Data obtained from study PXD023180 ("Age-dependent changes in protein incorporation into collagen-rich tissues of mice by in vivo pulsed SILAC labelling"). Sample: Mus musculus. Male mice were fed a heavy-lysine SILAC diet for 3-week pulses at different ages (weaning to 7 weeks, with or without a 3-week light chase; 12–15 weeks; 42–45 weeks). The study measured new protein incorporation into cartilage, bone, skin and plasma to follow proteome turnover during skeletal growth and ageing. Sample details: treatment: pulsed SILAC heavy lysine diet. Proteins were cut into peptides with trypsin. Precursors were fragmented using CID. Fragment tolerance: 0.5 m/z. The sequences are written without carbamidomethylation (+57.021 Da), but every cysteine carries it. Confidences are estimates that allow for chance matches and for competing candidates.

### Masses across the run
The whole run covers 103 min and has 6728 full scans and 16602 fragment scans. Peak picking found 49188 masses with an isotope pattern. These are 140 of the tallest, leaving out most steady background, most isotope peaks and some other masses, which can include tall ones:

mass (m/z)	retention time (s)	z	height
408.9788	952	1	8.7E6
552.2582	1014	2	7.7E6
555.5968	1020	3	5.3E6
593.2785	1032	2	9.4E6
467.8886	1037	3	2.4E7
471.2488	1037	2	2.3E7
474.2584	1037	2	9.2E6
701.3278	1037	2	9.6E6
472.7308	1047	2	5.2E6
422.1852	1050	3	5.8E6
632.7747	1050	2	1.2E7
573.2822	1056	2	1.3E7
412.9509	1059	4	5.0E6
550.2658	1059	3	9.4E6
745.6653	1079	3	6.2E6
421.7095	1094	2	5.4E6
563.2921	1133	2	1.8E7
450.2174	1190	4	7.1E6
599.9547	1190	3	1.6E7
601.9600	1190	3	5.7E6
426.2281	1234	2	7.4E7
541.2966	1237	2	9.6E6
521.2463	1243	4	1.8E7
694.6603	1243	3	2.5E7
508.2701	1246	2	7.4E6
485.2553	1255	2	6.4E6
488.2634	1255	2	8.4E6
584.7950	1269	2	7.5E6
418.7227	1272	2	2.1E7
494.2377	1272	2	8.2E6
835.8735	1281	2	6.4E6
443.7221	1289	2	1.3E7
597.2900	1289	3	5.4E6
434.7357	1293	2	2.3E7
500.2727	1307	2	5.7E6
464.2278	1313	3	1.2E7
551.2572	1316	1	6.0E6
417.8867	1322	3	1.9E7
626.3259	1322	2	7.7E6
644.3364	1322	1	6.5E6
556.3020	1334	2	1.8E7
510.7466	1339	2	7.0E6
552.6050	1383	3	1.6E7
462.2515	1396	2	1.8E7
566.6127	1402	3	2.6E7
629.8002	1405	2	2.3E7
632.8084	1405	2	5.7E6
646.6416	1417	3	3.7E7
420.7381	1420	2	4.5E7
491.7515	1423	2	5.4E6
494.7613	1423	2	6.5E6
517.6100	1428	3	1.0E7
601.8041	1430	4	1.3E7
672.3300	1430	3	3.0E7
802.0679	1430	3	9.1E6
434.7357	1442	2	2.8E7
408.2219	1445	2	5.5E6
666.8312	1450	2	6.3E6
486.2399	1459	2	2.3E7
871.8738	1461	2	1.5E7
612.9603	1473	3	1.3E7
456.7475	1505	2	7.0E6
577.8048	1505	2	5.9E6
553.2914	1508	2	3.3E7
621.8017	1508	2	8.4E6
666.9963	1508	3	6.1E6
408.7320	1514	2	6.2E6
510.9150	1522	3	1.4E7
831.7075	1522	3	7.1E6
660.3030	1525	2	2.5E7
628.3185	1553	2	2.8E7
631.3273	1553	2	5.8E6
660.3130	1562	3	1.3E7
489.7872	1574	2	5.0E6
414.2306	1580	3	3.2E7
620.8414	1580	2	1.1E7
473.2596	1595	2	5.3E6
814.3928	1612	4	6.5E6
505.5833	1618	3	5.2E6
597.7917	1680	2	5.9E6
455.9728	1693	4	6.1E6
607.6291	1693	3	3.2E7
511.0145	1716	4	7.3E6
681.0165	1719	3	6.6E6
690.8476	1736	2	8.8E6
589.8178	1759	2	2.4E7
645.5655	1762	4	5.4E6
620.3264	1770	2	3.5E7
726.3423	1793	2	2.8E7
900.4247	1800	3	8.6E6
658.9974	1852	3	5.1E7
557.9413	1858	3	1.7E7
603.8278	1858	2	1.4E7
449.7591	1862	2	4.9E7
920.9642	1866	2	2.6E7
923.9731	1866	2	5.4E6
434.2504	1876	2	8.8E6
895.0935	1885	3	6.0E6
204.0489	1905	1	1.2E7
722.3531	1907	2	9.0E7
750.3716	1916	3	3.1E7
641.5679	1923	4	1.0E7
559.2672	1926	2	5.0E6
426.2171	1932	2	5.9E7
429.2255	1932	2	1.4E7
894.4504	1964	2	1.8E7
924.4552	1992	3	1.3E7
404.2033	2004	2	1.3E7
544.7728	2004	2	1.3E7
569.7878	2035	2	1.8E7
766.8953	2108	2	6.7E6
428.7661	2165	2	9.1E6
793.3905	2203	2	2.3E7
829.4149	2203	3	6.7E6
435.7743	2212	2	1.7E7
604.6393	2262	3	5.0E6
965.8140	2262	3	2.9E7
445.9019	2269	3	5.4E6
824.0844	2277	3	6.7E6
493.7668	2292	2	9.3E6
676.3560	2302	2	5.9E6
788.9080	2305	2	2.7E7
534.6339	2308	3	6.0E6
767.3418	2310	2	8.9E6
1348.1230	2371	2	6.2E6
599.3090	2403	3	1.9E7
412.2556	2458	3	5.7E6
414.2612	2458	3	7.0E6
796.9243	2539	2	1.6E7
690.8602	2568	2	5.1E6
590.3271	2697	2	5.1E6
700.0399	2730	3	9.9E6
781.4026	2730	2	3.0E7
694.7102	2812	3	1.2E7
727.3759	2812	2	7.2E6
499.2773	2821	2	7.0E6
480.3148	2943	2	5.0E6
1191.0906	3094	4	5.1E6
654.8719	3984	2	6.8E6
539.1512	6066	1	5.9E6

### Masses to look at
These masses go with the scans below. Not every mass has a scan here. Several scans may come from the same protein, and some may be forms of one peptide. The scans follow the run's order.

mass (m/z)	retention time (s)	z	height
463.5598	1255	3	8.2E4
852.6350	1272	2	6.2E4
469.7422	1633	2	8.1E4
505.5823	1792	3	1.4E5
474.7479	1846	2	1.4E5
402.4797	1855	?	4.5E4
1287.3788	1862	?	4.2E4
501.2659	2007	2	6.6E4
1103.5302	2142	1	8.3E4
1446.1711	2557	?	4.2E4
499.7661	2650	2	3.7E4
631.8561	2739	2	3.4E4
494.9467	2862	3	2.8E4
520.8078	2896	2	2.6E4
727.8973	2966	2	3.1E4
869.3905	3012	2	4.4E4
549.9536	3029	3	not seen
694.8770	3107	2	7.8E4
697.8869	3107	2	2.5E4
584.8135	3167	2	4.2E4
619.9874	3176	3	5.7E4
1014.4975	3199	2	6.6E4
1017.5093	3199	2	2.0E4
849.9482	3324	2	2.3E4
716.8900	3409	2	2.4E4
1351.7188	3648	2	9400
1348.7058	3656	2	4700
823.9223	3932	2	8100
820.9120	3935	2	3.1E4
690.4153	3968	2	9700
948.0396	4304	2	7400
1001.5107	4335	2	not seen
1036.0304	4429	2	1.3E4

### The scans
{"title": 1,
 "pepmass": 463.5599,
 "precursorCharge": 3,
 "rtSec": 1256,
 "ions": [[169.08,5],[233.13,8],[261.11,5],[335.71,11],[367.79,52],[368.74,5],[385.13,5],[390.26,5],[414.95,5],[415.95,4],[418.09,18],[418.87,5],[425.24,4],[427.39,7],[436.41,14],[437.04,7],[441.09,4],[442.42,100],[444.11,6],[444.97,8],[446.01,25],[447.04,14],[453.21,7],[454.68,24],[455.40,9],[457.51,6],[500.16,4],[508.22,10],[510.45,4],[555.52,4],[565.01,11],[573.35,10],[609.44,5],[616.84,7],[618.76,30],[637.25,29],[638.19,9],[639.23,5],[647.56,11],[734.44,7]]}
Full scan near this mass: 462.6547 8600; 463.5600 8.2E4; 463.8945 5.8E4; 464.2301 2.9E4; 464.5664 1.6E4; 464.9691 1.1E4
What each peak is: y4 (508.22) | y5 +E (637.25) | y6 2+ +P (367.79) | y7 2+ +H (436.41) | y9 2+ +EK (565.01) | b2 +M(+15.99)L (261.11) | b3 +E (390.26) | b7 2+ (441.09) | a2 (233.13) | y5 iso1 (638.19)
Assignment: M(+15.99)LEKHPEM(+15.99)VSR
Chance of being right: 0.99
From: Mast cell carboxypeptidase A (Cpa3, P15089)

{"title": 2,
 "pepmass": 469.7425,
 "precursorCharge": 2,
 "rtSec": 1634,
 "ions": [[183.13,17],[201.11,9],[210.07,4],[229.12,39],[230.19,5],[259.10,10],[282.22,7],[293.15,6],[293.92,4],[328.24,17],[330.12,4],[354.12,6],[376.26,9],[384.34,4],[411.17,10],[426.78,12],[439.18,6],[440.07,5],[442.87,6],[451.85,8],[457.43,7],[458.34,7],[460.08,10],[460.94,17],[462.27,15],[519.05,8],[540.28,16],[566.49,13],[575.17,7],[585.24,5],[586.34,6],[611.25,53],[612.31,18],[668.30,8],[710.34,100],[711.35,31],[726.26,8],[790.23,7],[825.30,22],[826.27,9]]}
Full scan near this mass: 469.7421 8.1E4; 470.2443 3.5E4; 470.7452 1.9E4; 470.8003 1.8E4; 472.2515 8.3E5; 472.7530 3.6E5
What each peak is: y2 +EK(+6.02) (282.22) | y3 +E (411.17) | y4 +E (540.28) | y5 +A (611.25) | y6 +V (710.34) | y7 +D (825.30) | b2 +ID (229.12) | b3 +V (328.24) | a2 (201.11) | parent-H2O 2+ (460.94) | y5 iso1 (612.31) | y6 iso1 (711.35) | y7 iso1 (826.27)
Assignment: IDVAEEEK(+6.02)
Chance of being right: 0.99
From: Troponin I, fast skeletal muscle (Tnni2, P13412)

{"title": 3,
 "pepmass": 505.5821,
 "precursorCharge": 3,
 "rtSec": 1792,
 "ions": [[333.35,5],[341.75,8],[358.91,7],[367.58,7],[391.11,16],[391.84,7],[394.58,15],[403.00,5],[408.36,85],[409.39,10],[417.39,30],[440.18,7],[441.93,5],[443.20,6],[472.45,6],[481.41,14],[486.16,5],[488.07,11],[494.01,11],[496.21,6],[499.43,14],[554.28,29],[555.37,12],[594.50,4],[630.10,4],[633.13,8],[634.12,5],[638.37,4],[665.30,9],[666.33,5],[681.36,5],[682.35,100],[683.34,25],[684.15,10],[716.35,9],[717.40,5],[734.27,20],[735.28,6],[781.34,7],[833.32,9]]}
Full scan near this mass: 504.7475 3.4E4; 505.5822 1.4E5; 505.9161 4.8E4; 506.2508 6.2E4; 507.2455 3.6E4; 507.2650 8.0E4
What each peak is: y4 (440.18) | y5 +N (554.28) | y6 +Q (682.35) | y6 2+ (341.75) | y7 +V (781.34) | y7 2+ (391.11) | b5 (486.16) | b6 +F (633.13) | b7 +T (734.27) | b7 2+ (367.58) | b8 +V (833.32) | b8 2+ (417.39) | b9 2+ +Q (481.41) | b12 2+ +NEA (638.37) | y6-NH3 (665.30) | b8-H2O 2+ (408.36) | y5 iso1 (555.37) | y6-NH3 iso1 (666.33) | y6 iso1 (683.34) | b7 iso1 (735.28)
Assignment: AHYGGFTVQNEASK(+6.02)
Chance of being right: 0.99
From: Fibrinogen beta chain (Fgb, Q8K0E8)

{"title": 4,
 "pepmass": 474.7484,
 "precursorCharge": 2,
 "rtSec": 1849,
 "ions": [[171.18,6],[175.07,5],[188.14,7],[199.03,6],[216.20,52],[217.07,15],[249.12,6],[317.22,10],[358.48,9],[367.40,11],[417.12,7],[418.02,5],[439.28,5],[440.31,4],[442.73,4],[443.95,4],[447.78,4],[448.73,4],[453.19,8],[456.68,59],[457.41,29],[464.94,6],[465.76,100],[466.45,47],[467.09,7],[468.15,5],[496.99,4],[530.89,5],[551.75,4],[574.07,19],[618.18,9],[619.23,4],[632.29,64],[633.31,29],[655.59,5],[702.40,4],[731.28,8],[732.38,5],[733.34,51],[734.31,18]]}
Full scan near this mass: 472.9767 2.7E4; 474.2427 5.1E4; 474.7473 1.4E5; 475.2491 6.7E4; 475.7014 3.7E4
What each peak is: y1 +R (175.07) | y3 +AA (317.22) | y7 (733.34) | y7 2+ (367.40) | b2 +SK (216.20) | b4 +SN (417.12) | b6 +NT (632.29) | b2-NH3 (199.03) | a2 (188.14) | parent-H2O 2+ (465.76) | b6 iso1 (633.31) | y7 iso1 (734.31)
Assignment: SKSNNTAAR
Chance of being right: 0.50
Next best: NTTPNFVR, probability 0.10
More than one sequence is compatible with the scan.
From: B-cell CLL/lymphoma 7 protein family member B (Bcl7b, Q921K9), if the peptide is right

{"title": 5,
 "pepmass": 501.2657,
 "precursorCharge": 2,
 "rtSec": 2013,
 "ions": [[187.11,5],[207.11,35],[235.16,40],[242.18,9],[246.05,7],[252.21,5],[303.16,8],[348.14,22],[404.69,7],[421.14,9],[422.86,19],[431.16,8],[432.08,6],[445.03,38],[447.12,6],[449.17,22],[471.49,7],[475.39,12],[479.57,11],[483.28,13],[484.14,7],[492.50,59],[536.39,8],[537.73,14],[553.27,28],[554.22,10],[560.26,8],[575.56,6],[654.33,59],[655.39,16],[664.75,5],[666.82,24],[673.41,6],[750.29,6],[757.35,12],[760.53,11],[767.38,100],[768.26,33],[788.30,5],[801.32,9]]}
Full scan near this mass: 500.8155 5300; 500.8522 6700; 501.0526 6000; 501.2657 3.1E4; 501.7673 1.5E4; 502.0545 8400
What each peak is: y2 +VK(+6.02) (252.21) | y5 +GDE (553.27) | y6 +T (654.33) | y7 +L (767.38) | b2 +YA (235.16) | b3 +L (348.14) | b4 +T (449.17) | b7 +GDE (750.29) | y5-NH3 (536.39) | b4-H2O (431.16) | a2 (207.11) | parent-H2O 2+ (492.50) | y5 iso1 (554.22) | y6 iso1 (655.39) | y7 iso1 (768.26)
Assignment: YALTGDEVK(+6.02)
Chance of being right: 0.99
From: Small ribosomal subunit protein eS4 (Rps4x, P62702)

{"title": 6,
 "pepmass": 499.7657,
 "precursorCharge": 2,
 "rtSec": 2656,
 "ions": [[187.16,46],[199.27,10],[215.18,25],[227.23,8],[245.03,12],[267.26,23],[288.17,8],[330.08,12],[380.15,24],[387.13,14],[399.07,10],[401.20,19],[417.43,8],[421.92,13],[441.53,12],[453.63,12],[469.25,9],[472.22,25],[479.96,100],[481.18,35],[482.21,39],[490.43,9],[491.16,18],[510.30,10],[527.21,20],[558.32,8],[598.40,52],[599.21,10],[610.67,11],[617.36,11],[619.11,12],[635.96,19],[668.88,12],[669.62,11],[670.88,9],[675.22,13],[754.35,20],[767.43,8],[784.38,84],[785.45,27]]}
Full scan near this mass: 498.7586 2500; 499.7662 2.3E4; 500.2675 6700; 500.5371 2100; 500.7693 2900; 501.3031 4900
What each peak is: y2 +NK(+6.02) (267.26) | y3 +L (380.15) | y4 +F (527.21) | y5 +A (598.40) | y6 +A (669.62) | y7 +D (784.38) | b2 +DV (215.18) | b3 +D (330.08) | b4 +A (401.20) | b5 +A (472.22) | b6 +F (619.11) | y4-NH3 (510.30) | y7-NH3 (767.43) | a2 (187.16) | y5 iso1 (599.21) | y7 iso1 (785.45)
Assignment: DVDAAFLNK(+6.02)
Chance of being right: 0.99
From: Keratin, type II cuticular Hb4 (Krt84, Q99M73) (or a close relative)

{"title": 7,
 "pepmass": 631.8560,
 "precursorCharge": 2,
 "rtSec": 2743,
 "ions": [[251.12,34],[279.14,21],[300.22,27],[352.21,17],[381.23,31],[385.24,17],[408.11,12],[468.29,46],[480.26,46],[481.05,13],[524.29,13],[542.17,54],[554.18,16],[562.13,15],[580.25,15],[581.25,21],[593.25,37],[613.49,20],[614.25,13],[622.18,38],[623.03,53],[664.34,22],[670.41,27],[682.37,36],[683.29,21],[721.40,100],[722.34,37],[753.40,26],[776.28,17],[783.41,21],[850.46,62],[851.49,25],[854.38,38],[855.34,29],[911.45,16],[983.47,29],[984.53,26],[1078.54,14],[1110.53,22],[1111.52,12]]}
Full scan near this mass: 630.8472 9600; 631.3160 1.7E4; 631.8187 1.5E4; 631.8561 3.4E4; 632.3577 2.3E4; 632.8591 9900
What each peak is: y3 +QAK(+6.02) (352.21) | y4 +Q (480.26) | y5 +L (593.25) | y6 +A (664.34) | y7 +G (721.40) | y8 +E (850.46) | y10 +DL (1078.54) | b3 +LAD (300.22) | b5 +LE (542.17) | b7 +GA (670.41) | b8 +L (783.41) | b9 +Q (911.45) | b11 +QA (1110.53) | b5-H2O (524.29) | b6-H2O (581.25) | a4 (385.24) | parent-H2O 2+ (623.03) | y7 iso1 (722.34) | y8 iso1 (851.49) | b11 iso1 (1111.52)
Assignment: LADLEGALQQAK(+6.02)
Chance of being right: 0.99
From: Keratin, type II cuticular Hb4 (Krt84, Q99M73) (or a close relative)

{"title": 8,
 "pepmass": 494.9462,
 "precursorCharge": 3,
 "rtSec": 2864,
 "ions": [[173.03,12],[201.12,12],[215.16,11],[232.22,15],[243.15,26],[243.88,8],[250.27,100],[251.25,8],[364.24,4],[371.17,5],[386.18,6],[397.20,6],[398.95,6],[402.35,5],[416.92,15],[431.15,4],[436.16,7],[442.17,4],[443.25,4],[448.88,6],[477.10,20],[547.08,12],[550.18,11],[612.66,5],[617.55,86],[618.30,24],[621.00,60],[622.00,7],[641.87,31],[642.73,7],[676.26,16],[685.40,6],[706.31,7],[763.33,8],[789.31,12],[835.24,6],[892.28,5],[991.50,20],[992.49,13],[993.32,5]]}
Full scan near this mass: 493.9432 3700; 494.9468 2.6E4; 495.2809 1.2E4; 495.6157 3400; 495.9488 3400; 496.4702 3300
What each peak is: y2 +PK(+6.02) (250.27) | y12 2+ (621.00) | y13 2+ +E (685.40) | b2 +LE (243.15) | b9 (892.28) | b12 2+ +IID (617.55) | y2-H2O (232.22) | a2 (215.16)
Assignment: LEGVEGVAHIIDPK(+6.02)
Chance of being right: 0.70
From: Cytoplasmic dynein 1 heavy chain 1 (Dync1h1, Q9JHU4), if the peptide is right

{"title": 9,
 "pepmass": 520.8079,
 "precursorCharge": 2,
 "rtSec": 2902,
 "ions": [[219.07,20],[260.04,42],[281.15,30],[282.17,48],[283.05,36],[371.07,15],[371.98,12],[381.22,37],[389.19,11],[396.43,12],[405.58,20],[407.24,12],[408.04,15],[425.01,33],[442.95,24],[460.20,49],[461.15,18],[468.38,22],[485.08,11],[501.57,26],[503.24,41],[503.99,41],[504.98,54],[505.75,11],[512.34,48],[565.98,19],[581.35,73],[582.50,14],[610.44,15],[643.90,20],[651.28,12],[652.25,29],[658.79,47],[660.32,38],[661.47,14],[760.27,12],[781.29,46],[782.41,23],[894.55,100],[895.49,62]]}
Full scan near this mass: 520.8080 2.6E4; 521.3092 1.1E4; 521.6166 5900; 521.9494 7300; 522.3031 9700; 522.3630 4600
What each peak is: y2 +LQ (260.04) | y3 +E (389.19) | y4 +A (460.20) | y6 +SL (660.32) | b2 +K(+6.02)F (282.17) | b3 +V (381.22) | b4 +S (468.38) | b5 +L (581.35) | b6 +A (652.25) | b7 +E (781.29) | b8 +L (894.55) | y4 iso1 (461.15) | b5 iso1 (582.50) | y6 iso1 (661.47) | b7 iso1 (782.41) | b8 iso1 (895.49)
Assignment: K(+6.02)FVSLAELQ
Chance of being right: 0.99
From: Epoxide hydrolase 1 (Ephx1, Q9D379)

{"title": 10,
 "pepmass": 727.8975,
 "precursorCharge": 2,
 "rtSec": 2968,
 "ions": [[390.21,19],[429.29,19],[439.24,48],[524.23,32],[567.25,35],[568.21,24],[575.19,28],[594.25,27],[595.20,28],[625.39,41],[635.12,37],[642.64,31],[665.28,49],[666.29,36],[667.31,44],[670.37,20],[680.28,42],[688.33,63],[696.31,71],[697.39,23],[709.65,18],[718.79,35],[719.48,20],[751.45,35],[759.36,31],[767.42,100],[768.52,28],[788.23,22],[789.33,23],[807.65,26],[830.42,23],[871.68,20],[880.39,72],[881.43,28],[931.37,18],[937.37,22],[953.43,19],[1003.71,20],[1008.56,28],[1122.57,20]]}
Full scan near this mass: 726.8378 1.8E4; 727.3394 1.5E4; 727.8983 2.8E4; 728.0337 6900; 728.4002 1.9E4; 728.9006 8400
What each peak is: y4 (524.23) | y5 +T (625.39) | y6 +A (696.31) | y7 +A (767.42) | y8 +I (880.39) | y9 +Q (1008.56) | y11 2+ +M(+15.99)L (635.12) | b5 (575.19) | b6 +I (688.33) | b7 +A (759.36) | b8 +A (830.42) | b9 +T (931.37) | b4-H2O (429.29) | b6-H2O (670.37) | parent-H2O 2+ (718.79) | y6 iso1 (697.39) | y7 iso1 (768.52) | y8 iso1 (881.43)
Assignment: SVM(+15.99)LQIAATELEK(+6.02)
Chance of being right: 0.99
From: Troponin I, fast skeletal muscle (Tnni2, P13412)

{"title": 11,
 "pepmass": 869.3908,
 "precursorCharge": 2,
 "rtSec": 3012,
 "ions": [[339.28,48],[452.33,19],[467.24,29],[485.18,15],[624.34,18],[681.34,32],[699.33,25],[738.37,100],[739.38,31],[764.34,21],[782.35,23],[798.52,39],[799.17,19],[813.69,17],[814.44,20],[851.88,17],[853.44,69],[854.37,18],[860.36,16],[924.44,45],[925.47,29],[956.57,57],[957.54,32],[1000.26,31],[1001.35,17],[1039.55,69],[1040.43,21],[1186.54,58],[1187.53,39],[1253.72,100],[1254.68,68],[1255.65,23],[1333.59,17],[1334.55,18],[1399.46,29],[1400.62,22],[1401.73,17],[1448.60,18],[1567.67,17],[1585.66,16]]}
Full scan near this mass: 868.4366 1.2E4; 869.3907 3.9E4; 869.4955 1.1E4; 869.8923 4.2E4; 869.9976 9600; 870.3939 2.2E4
What each peak is: y3 +SVK(+6.02) (339.28) | y4 +I (452.33) | y6 +GD (624.34) | y7 +G (681.34) | y8 +G (738.37) | y9 +D (853.44) | y10 +A (924.44) | y11 +D (1039.55) | y12 +F (1186.54) | y13 +M(+15.99) (1333.59) | y14 +D (1448.60) | y15 2+ +F (798.52) | b6 (699.33) | b7 +D (814.44) | b9 +AD (1000.26) | b14 (1399.46) | b16 +SV (1585.66) | b16-H2O (1567.67) | parent-H2O 2+ (860.36) | y8 iso1 (739.38) | y9 iso1 (854.37) | y10 iso1 (925.47) | b9 iso1 (1001.35) | y11 iso1 (1040.43) | y12 iso1 (1187.53) | y13 iso1 (1334.55) | b14 iso1 (1400.62)
Assignment: AAFDM(+15.99)FDADGGGDISVK(+6.02)
Chance of being right: 0.99
From: Troponin C, skeletal muscle (Tnnc2, P20801)

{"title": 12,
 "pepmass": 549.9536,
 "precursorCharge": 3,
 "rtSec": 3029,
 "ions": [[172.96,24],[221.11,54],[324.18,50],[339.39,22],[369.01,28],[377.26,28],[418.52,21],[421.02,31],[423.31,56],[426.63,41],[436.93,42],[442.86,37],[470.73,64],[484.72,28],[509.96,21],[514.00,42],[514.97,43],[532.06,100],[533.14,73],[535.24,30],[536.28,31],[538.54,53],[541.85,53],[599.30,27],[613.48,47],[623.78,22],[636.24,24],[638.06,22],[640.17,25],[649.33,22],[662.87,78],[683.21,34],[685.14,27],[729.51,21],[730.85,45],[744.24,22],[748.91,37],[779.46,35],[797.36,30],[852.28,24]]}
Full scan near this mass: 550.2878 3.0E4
What each peak is: y4 (423.31) | y5 +L (536.28) | y6 +M(+15.99) (683.21) | b6 (640.17) | b7 2+ +I (377.26) | b8 +V (852.28) | b8 2+ (426.63) | b11 2+ +IM(+15.99)L (613.48) | y3 or b3 (324.18) | y12 2+ or b12 2+ (662.87)
Assignment: DHADSNIVIM(+15.99)LVGNK(+6.02)
Chance of being right: 0.99
From: Ras-related protein Rab-11B (Rab11b, P46638) (or a close relative)

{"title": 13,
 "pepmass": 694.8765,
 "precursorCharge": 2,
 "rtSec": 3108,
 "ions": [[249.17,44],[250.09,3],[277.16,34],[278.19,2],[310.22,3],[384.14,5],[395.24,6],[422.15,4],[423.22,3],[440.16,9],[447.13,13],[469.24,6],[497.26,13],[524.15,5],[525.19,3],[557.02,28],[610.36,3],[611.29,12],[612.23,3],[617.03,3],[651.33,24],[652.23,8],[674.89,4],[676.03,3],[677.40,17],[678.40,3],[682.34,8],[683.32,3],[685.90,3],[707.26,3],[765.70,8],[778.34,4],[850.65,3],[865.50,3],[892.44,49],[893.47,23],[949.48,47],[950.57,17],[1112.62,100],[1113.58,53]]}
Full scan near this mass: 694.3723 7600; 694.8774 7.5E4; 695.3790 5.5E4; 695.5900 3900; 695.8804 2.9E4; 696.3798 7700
What each peak is: y2 +YK (310.22) | y3 +I (423.22) | y4 +T (524.15) | y5 +S (611.29) | y6 +A (682.34) | y8 +PI (892.44) | y8 2+ (447.13) | y9 +G (949.48) | y10 +Y (1112.62) | y10 2+ (557.02) | b2 +YI (277.16) | b3 +Y (440.16) | b4 +G (497.26) | b6 +PI (707.26) | b7 +A (778.34) | b8 +S (865.50) | b3-H2O (422.15) | a2 (249.17) | a4 (469.24) | parent-H2O 2+ (685.90) | y5 iso1 (612.23) | y6 iso1 (683.32) | y8 iso1 (893.47) | y9 iso1 (950.57) | y10 iso1 (1113.58)
Assignment: YIYGPIASTIYK
Chance of being right: 0.99
From: Mast cell carboxypeptidase A (Cpa3, P15089)

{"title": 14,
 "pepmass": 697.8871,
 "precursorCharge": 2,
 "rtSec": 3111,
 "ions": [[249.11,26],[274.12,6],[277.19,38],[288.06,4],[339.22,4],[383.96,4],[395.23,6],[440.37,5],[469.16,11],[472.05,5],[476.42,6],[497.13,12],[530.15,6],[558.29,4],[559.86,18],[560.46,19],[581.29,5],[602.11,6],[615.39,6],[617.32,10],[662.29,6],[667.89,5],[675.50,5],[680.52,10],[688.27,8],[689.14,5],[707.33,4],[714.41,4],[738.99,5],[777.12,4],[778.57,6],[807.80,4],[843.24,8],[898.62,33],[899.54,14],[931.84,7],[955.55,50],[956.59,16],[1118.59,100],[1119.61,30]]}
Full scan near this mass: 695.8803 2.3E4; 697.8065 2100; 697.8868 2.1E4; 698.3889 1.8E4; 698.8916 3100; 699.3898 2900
Compared with scan 13, this peptide measures about 6.02 Da heavier. Shared peaks include that scan's b2, b3, b4, b6 and b7. Moved by the same mass: that scan's y4 to 530.15, y5 to 617.32, y6 to 688.27, y8 to 898.62, y9 to 955.55.
What each peak is: y4 (530.15) | y5 +S (617.32) | y6 +A (688.27) | y8 +PI (898.62) | y9 +G (955.55) | y10 +Y (1118.59) | y10 2+ (559.86) | b2 +YI (277.19) | b3 +Y (440.37) | b4 +G (497.13) | b6 +PI (707.33) | b7 +A (778.57) | a2 (249.11) | a4 (469.16) | y8 iso1 (899.54) | y9 iso1 (956.59) | y10 iso1 (1119.61)
Assignment: YIYGPIASTIYK(+6.02)
Chance of being right: 0.99
From: Mast cell carboxypeptidase A (Cpa3, P15089)

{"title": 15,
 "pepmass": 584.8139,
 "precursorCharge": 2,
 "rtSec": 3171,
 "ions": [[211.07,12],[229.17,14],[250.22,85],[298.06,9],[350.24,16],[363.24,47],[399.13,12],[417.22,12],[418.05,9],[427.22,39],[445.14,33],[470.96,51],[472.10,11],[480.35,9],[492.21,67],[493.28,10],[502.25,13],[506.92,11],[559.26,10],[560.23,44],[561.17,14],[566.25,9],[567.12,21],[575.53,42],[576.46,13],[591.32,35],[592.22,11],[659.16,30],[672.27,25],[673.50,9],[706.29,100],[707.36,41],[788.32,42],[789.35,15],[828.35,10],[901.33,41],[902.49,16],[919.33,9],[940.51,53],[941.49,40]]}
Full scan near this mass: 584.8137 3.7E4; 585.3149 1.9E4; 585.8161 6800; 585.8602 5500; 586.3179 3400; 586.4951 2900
What each peak is: y2 +PK(+6.02) (250.22) | y3 +L (363.24) | y4 +E (492.21) | y5 +V (591.32) | y6 +D (706.29) | y7 2+ +F (427.22) | y8 +S (940.51) | y8 2+ (470.96) | b2 +EV (229.17) | b8 (919.33) | b2-H2O (211.07) | b3-H2O (298.06) | b4-H2O (445.14) | b5-H2O (560.23) | b7-H2O (788.32) | b8-H2O (901.33) | parent-H2O 2+ (575.53) | y4 iso1 (493.28) | b5-H2O iso1 (561.17) | y5 iso1 (592.22) | y6 iso1 (707.36) | b7-H2O iso1 (789.35) | b8-H2O iso1 (902.49) | y8 iso1 (941.49)
Assignment: EVSFDVELPK(+6.02)
Chance of being right: 0.99
From: Inter-alpha-trypsin inhibitor heavy chain H3 (Itih3, Q61704)

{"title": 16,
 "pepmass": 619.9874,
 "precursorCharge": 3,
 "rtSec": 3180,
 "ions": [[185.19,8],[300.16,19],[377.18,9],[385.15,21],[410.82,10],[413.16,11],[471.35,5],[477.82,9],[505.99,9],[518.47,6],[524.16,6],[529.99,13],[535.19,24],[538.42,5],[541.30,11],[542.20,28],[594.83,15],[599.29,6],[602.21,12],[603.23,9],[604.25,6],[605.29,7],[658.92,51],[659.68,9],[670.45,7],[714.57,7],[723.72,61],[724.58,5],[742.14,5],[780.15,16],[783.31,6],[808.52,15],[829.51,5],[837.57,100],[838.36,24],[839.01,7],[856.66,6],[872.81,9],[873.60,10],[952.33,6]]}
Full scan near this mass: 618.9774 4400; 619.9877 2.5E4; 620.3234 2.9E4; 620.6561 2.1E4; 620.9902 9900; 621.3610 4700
Relative to scan 7, this peptide measures about 595.24 Da heavier. The peaks in common include scan 7's b3, b5, b7 and b8.
What each peak is: y3 +MAR (377.18) | y9 2+ (538.42) | y10 2+ +L (594.83) | y12 2+ +GA (658.92) | y13 2+ +E (723.72) | y14 2+ +L (780.15) | y15 2+ +D (837.57) | y16 2+ +A (872.81) | b2 +LA (185.19) | b3 +D (300.16) | b4 +L (413.16) | b5 +E (542.20) | b6 +G (599.29) | b7 +A (670.45) | b8 +L (783.31) | y5-H2O (602.21) | y13-H2O 2+ (714.57) | b5-H2O (524.16) | a4 (385.15)
Assignment: LADLEGALQQAKQDMAR
Chance of being right: 0.99
From: Keratin, type II cuticular Hb4 (Krt84, Q99M73) (or a close relative)

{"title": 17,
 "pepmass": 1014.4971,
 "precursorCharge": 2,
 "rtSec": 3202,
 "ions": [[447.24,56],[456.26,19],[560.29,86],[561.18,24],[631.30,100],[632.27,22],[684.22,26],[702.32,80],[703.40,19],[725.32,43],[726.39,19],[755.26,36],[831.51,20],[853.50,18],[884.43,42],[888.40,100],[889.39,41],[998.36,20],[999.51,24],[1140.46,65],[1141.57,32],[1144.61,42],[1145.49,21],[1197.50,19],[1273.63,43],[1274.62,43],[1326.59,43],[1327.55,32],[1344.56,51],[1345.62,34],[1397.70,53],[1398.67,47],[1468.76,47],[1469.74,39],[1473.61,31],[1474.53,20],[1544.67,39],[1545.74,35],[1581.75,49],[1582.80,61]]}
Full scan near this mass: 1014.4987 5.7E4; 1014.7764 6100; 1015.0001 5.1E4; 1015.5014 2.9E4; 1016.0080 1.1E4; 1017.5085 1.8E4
What each peak is: y4 (447.24) | y5 +L (560.29) | y6 +A (631.30) | y7 +A (702.32) | y8 +E (831.51) | y9 +G (888.40) | y11 +QQ (1144.61) | y12 +E (1273.63) | y13 +A (1344.56) | y14 +E (1473.61) | y15 +A (1544.67) | b7 (684.22) | b8 +A (755.26) | b9 +E (884.43) | b11 +QQ (1140.46) | b12 +G (1197.50) | b13 +E (1326.59) | b14 +A (1397.70) | b15 +A (1468.76) | b16 +L (1581.75) | y10-NH3 (999.51) | a5 (456.26) | y5 iso1 (561.18) | y6 iso1 (632.27) | y7 iso1 (703.40) | y9 iso1 (889.39) | b11 iso1 (1141.57) | y11 iso1 (1145.49) | y12 iso1 (1274.62) | b13 iso1 (1327.55) | y13 iso1 (1345.62) | b14 iso1 (1398.67) | b15 iso1 (1469.74) | y14 iso1 (1474.53) | y15 iso1 (1545.74)
Assignment: LEAAVAEAEQQGEAALNDAK
Chance of being right: 0.75
Next best: LEGAIAEAEQQGEAALNDAK, probability 0.20
More than one sequence is compatible with the scan.
From: Keratin, type II cuticular Hb4 (Krt84, Q99M73) (or a close relative), if the peptide is right

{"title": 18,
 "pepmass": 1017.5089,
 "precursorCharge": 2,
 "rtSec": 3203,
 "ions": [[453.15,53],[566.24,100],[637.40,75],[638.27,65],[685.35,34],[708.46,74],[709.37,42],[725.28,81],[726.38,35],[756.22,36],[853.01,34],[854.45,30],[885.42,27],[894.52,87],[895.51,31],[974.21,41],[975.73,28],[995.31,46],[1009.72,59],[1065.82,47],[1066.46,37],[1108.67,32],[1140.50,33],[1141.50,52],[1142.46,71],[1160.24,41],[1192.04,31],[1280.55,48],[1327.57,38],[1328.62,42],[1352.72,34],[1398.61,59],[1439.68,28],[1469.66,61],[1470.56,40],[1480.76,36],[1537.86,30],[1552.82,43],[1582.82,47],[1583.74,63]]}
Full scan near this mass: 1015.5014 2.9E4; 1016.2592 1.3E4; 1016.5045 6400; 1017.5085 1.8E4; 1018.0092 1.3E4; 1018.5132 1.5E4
What each peak is: y4 (453.15) | y5 +L (566.24) | y6 +A (637.40) | y7 +A (708.46) | y9 +GE (894.52) | b11 (1140.50) | y7 iso1 (709.37) | y9 iso1 (895.51)
Assignment: LEAAVAEAEQQGEAALNDAK(+6.02)
Chance of being right: 0.75
From: Keratin, type II cuticular Hb4 (Krt84, Q99M73) (or a close relative), if the peptide is right

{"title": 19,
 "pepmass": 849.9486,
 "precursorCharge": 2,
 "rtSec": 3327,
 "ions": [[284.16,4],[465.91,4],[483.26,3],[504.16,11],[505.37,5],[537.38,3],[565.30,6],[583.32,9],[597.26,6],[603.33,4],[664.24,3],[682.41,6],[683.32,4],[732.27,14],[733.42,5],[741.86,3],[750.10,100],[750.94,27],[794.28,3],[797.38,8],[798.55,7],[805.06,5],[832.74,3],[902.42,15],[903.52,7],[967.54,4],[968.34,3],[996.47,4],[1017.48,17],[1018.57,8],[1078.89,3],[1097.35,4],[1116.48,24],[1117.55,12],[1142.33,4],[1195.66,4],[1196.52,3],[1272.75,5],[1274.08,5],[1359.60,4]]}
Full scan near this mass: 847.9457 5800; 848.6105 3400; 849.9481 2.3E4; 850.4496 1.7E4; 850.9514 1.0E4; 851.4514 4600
What each peak is: y4 (504.16) | y5 +V (603.33) | y6 +E (732.27) | y8 +GI (902.42) | y9 +D (1017.48) | y10 +V (1116.48) | y12 +GV (1272.75) | y14 2+ +PE (750.10) | b6 (583.32) | b7 +V (682.41) | b8 +D (797.38) | b10 +GI (967.54) | b12 +EV (1195.66) | b6-H2O (565.30) | b7-H2O (664.24) | b7 iso1 (683.32) | y6 iso1 (733.42) | y8 iso1 (903.52) | y9 iso1 (1018.57) | y10 iso1 (1117.55) | b12 iso1 (1196.52)
Assignment: SLPEGVVDGIEVYSTK(+6.02)
Chance of being right: 0.99
From: Inter-alpha-trypsin inhibitor heavy chain H3 (Itih3, Q61704)

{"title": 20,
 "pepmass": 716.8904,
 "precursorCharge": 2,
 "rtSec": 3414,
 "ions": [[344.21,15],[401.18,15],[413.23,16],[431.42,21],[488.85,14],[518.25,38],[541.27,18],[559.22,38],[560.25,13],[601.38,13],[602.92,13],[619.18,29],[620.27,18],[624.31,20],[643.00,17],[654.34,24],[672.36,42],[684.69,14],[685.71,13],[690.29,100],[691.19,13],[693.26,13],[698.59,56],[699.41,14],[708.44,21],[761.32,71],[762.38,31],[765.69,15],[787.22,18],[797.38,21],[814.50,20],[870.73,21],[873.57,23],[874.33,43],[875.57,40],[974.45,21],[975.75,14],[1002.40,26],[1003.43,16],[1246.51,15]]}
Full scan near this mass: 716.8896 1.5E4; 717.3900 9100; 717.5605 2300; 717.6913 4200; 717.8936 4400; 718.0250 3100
What each peak is: y4 (518.25) | y5 +T (619.18) | y6 +A (690.29) | y7 +A (761.32) | y8 +I (874.33) | y9 +Q (1002.40) | y11 +ML (1246.51) | b5 (559.22) | b6 +I (672.36) | b8 +AA (814.50) | b4-H2O (413.23) | b5-H2O (541.27) | b6-H2O (654.34) | b8-NH3 (797.38) | b5 iso1 (560.25) | y6 iso1 (691.19) | y7 iso1 (762.38) | y9 iso1 (1003.43)
Assignment: SVMLQIAATELEK
Chance of being right: 0.99
From: Troponin I, fast skeletal muscle (Tnni2, P13412)

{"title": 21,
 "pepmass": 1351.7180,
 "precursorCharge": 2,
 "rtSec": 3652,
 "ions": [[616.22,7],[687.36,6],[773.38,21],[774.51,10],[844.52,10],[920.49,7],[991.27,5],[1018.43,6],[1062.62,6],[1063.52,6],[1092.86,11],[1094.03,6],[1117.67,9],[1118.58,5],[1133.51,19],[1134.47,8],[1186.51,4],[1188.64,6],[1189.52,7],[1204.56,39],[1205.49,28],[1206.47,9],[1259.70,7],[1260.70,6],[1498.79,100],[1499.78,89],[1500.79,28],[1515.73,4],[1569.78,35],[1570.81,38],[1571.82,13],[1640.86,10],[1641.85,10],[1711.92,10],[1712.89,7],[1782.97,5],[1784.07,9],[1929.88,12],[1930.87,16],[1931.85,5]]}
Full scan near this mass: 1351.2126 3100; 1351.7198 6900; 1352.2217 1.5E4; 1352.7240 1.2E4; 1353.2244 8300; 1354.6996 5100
What each peak is: y10 (844.52) | y13 +TTA (1117.67) | y14 +A (1188.64) | y15 +A (1259.70) | y18 +PAA (1498.79) | y19 +A (1569.78) | y20 +A (1640.86) | y21 +A (1711.92) | y22 +A (1782.97) | y26 2+ (1092.86) | b9 (920.49) | b11 +AA (1062.62) | b12 +A (1133.51) | b13 +A (1204.56) | b13-H2O (1186.51) | b8 or y9 (773.38) | b22 or y23 (1929.88) | y13 iso1 (1118.58) | b12 iso1 (1134.47) | b13 iso1 (1205.49) | y15 iso1 (1260.70) | y18 iso1 (1499.78) | y19 iso1 (1570.81) | y20 iso1 (1641.85) | y21 iso1 (1712.89)
Assignment: AFLADPSAFAAAAPAAAATTAAPAAAAAPAK(+6.02)
Chance of being right: 0.90
From: Large ribosomal subunit protein uL10 (Rplp0, P14869)

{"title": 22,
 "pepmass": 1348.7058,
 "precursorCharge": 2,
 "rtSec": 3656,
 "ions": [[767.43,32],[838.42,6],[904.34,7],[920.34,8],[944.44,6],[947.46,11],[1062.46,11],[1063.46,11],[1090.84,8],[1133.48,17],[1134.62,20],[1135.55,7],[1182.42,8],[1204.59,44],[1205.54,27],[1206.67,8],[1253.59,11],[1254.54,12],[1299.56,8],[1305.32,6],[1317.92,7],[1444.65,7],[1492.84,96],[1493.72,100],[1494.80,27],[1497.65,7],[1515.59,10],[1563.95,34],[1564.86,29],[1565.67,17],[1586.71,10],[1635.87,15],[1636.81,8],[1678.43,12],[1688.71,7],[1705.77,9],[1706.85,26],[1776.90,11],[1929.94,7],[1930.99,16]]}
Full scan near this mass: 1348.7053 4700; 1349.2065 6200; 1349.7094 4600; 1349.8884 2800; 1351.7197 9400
Relative to scan 21, the neutral mass is about 6.02 Da lighter. The peaks in common include that scan's b9, b11, b12 and b13. Moved by the same mass: scan 21's y10 to 838.42, y15 to 1253.59, y18 to 1492.84, y19 to 1563.95, y21 to 1705.77.
What each peak is: y9 (767.43) | y10 +A (838.42) | y15 (1253.59) | y18 +PAA (1492.84) | y19 +A (1563.95) | y21 +AA (1705.77) | y22 +A (1776.90) | b9 (920.34) | b11 +AA (1062.46) | b12 +A (1133.48) | b13 +A (1204.59) | b22 (1929.94) | y21-NH3 (1688.71) | b17-NH3 (1497.65) | b13 iso1 (1205.54) | y18 iso1 (1493.72) | y19 iso1 (1564.86)
Assignment: AFLADPSAFAAAAPAAAATTAAPAAAAAPAK
Chance of being right: 0.90
From: Large ribosomal subunit protein uL10 (Rplp0, P14869)

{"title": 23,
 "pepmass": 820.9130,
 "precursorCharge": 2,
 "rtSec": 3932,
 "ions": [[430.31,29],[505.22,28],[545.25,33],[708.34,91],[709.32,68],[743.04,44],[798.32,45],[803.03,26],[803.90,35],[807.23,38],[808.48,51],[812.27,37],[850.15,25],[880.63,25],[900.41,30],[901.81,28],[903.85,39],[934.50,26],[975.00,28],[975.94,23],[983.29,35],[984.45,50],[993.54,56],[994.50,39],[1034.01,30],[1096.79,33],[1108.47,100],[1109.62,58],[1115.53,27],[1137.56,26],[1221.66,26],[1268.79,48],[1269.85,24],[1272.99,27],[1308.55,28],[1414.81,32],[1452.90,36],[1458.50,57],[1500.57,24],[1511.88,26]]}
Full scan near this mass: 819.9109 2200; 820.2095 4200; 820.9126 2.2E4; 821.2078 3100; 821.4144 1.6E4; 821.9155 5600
What each peak is: y4 (430.31) | y5 +D (545.25) | y6 +Y (708.34) | y7 +V (807.23) | y8 +W (993.54) | y9 +D (1108.47) | y10 +L (1221.66) | y11 +S (1308.55) | y13 +GS (1452.90) | a6 (505.22) | parent-H2O 2+ (812.27) | y8 iso1 (994.50) | y9 iso1 (1109.62)
Assignment: TSGSSLDWVYDLGIK
Chance of being right: 0.99
From: Mast cell carboxypeptidase A (Cpa3, P15089)

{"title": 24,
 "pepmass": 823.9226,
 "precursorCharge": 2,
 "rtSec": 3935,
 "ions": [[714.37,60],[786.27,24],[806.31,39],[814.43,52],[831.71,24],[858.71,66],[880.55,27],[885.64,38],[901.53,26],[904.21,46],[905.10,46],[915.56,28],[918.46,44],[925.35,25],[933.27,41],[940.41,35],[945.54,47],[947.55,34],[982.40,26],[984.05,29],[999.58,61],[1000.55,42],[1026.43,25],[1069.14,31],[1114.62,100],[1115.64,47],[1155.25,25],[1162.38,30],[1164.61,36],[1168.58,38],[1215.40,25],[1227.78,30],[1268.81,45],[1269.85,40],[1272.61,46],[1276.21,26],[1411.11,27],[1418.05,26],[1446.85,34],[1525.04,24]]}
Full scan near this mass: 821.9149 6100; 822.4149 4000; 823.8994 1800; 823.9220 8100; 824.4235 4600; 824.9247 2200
Relative to scan 23, this peptide measures about 6.02 Da heavier. Moved by the same mass: that scan's y6 to 714.37, y8 to 999.58, y9 to 1114.62, y10 to 1227.78.
What each peak is: y6 (714.37) | y8 +WV (999.58) | y9 +D (1114.62) | y10 +L (1227.78) | b9 (933.27) | y8-NH3 (982.40) | b9-H2O (915.56) | y8 iso1 (1000.55) | y9 iso1 (1115.64)
Assignment: TSGSSLDWVYDLGIK(+6.02)
Chance of being right: 0.75
From: Mast cell carboxypeptidase A (Cpa3, P15089), if the peptide is right

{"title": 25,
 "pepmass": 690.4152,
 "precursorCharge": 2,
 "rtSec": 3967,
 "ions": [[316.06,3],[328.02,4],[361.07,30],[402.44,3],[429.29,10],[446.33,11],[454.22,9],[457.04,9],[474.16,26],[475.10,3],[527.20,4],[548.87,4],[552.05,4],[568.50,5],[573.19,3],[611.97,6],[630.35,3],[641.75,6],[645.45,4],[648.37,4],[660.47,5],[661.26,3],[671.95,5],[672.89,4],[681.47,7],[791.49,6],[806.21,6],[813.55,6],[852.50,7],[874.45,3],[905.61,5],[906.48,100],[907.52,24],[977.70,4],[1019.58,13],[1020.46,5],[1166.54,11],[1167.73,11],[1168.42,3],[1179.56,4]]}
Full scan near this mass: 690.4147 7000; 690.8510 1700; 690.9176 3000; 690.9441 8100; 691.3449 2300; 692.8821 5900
What each peak is: y4 (454.22) | y8 (906.48) | y9 +L (1019.58) | y10 +F (1166.54) | b3 +VNF (361.07) | b4 +L (474.16) | y7-H2O (791.49) | b4-NH3 (457.04) | a4 (446.33) | parent-H2O 2+ (681.47) | b4 iso1 (475.10) | y8 iso1 (907.52) | y9 iso1 (1020.46) | y10 iso1 (1167.73)
Assignment: VNFLPEIITLSK(+6.02)
Chance of being right: 0.80
From: Cytoplasmic dynein 1 heavy chain 1 (Dync1h1, Q9JHU4), if the peptide is right

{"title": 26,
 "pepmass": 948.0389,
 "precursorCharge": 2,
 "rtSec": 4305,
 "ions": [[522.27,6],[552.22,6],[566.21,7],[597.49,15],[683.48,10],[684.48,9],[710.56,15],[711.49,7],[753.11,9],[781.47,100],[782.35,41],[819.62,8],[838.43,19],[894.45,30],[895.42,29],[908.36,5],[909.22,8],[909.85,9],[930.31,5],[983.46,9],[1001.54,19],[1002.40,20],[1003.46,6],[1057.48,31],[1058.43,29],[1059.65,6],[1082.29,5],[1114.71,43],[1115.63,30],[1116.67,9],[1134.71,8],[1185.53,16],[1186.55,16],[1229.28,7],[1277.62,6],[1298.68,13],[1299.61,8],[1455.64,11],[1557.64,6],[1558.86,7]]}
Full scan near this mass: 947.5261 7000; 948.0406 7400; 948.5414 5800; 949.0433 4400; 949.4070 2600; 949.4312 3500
What each peak is: y8 (781.47) | y9 +L (894.45) | y10 +Y (1057.48) | y11 +Q (1185.53) | y12 +L (1298.68) | b6 (597.49) | b7 +L (710.56) | b8 +Q (838.43) | b9 +Y (1001.54) | b10 +L (1114.71) | b14 (1557.64) | b9-H2O (983.46) | b7 iso1 (711.49) | y8 iso1 (782.35) | b10 iso1 (1115.63) | y12 iso1 (1299.61)
Assignment: VLIDGVLQYLPFQAAGGK(+6.02)
Chance of being right: 0.90
From: Mucin-2 (Fcgbp, E9Q9C6)

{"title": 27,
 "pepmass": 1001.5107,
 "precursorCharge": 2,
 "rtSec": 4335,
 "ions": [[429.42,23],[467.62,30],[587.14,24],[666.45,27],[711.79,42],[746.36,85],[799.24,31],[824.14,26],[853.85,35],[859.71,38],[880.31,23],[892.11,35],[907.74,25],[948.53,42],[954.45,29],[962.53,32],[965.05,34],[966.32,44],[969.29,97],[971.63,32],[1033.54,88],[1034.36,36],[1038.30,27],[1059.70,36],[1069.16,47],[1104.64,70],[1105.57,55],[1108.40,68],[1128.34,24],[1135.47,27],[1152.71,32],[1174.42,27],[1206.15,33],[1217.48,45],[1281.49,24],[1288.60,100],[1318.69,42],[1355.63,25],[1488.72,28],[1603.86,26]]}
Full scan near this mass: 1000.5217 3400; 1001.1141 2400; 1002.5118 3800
What each peak is: y3 +FEK(+6.02) (429.42) | y6 +M(+15.99)GL (746.36) | y9 +SSL (1033.54) | y10 +A (1104.64) | y11 +L (1217.48) | y12 +A (1288.60) | y14 +AE (1488.72) | b10 (969.29) | b9-H2O (880.31) | b11-H2O (1038.30) | y7 or y16 2+ (859.71) | y9 iso1 (1034.36) | y10 iso1 (1105.57)
Assignment: VPSTEAEALASSLM(+15.99)GLFEK(+6.02)
Chance of being right: 0.90
From: Rab GDP dissociation inhibitor beta (Gdi2, Q61598)

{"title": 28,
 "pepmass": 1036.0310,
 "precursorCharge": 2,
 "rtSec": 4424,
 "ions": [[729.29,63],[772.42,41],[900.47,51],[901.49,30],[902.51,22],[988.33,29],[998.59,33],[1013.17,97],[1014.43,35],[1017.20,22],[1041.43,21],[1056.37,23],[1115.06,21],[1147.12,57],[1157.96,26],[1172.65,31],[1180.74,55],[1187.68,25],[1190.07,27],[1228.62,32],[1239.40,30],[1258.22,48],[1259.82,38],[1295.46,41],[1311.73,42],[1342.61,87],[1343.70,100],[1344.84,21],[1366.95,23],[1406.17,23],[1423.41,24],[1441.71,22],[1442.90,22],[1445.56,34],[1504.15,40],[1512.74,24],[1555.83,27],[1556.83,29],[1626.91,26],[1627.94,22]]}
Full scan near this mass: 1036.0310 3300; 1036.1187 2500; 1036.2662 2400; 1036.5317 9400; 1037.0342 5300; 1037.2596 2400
What each peak is: y6 (772.42) | y7 +Q (900.47) | y11 (1342.61) | y12 +V (1441.71) | y13 +N (1555.83) | y14 +A (1626.91) | b7 (729.29) | b10-NH3 (1041.43) | b14-NH3 (1512.74) | y7 iso1 (901.49) | y12 iso1 (1442.90) | y13 iso1 (1556.83) | y14 iso1 (1627.94)
Assignment: SDLEANVDTLIQETEFLK(+6.02)
Chance of being right: 0.90
From: Keratin, type II cuticular Hb4 (Krt84, Q99M73) (or a close relative)

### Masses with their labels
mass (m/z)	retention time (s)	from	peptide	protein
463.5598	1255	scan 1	M(+15.99)LEKHPEM(+15.99)VSR	Cpa3
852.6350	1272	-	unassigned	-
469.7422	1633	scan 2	IDVAEEEK(+6.02)	Tnni2
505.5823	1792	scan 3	AHYGGFTVQNEASK(+6.02)	Fgb
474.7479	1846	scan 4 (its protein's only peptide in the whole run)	SKSNNTAAR (only a guess)	Bcl7b, if the peptide is right (rests on one peptide)
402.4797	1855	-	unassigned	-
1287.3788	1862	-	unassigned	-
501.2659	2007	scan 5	YALTGDEVK(+6.02)	Rps4x
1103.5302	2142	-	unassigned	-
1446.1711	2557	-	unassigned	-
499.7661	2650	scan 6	DVDAAFLNK(+6.02)	Krt84 (or a close relative)
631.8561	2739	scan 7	LADLEGALQQAK(+6.02)	Krt84 (or a close relative)
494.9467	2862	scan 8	LEGVEGVAHIIDPK(+6.02) (uncertain)	Dync1h1, if the peptide is right
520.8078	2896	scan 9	K(+6.02)FVSLAELQ	Ephx1
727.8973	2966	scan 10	SVM(+15.99)LQIAATELEK(+6.02)	Tnni2
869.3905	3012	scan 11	AAFDM(+15.99)FDADGGGDISVK(+6.02)	Tnnc2
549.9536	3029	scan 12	DHADSNIVIM(+15.99)LVGNK(+6.02)	Rab11b (or a close relative)
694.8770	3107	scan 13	YIYGPIASTIYK	Cpa3
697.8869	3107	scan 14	YIYGPIASTIYK(+6.02)	Cpa3
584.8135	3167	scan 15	EVSFDVELPK(+6.02)	Itih3
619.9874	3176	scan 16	LADLEGALQQAKQDMAR	Krt84 (or a close relative)
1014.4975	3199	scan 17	LEAAVAEAEQQGEAALNDAK (uncertain)	Krt84 (or a close relative), if the peptide is right
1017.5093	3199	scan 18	LEAAVAEAEQQGEAALNDAK(+6.02) (uncertain)	Krt84 (or a close relative), if the peptide is right
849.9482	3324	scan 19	SLPEGVVDGIEVYSTK(+6.02)	Itih3
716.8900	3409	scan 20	SVMLQIAATELEK	Tnni2
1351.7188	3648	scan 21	AFLADPSAFAAAAPAAAATTAAPAAAAAPAK(+6.02)	Rplp0
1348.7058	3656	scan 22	AFLADPSAFAAAAPAAAATTAAPAAAAAPAK	Rplp0
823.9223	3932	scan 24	TSGSSLDWVYDLGIK(+6.02) (uncertain)	Cpa3, if the peptide is right
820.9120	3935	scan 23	TSGSSLDWVYDLGIK	Cpa3
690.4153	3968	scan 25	VNFLPEIITLSK(+6.02) (uncertain)	Dync1h1, if the peptide is right
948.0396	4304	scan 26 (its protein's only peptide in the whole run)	VLIDGVLQYLPFQAAGGK(+6.02)	Fcgbp (rests on one peptide)
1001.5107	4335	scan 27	VPSTEAEALASSLM(+15.99)GLFEK(+6.02)	Gdi2
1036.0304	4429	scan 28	SDLEANVDTLIQETEFLK(+6.02)	Krt84 (or a close relative)

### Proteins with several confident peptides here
- Scans 1, 13, 14 and 23: 3 peptides of Mast cell carboxypeptidase A (Cpa3, P15089). These scans cover residues 132-142 and 346-372 of its 417 residues. Scan 24 may belong here too.
- Scans 2, 10 and 20: 2 peptides of Troponin I, fast skeletal muscle (Tnni2, P13412). These scans cover residues 20-32 and 72-79 of its 182 residues.
- Scans 6, 7, 16 and 28: 4 peptides of Keratin, type II cuticular Hb4 (Krt84, Q99M73). These scans cover residues 281-307 and 435-451 of its 603 residues. Scans 17 and 18 may belong here too.
- Scans 15 and 19: 2 peptides of Inter-alpha-trypsin inhibitor heavy chain H3 (Itih3, Q61704). These scans cover residues 34-49 and 76-85 of its 889 residues.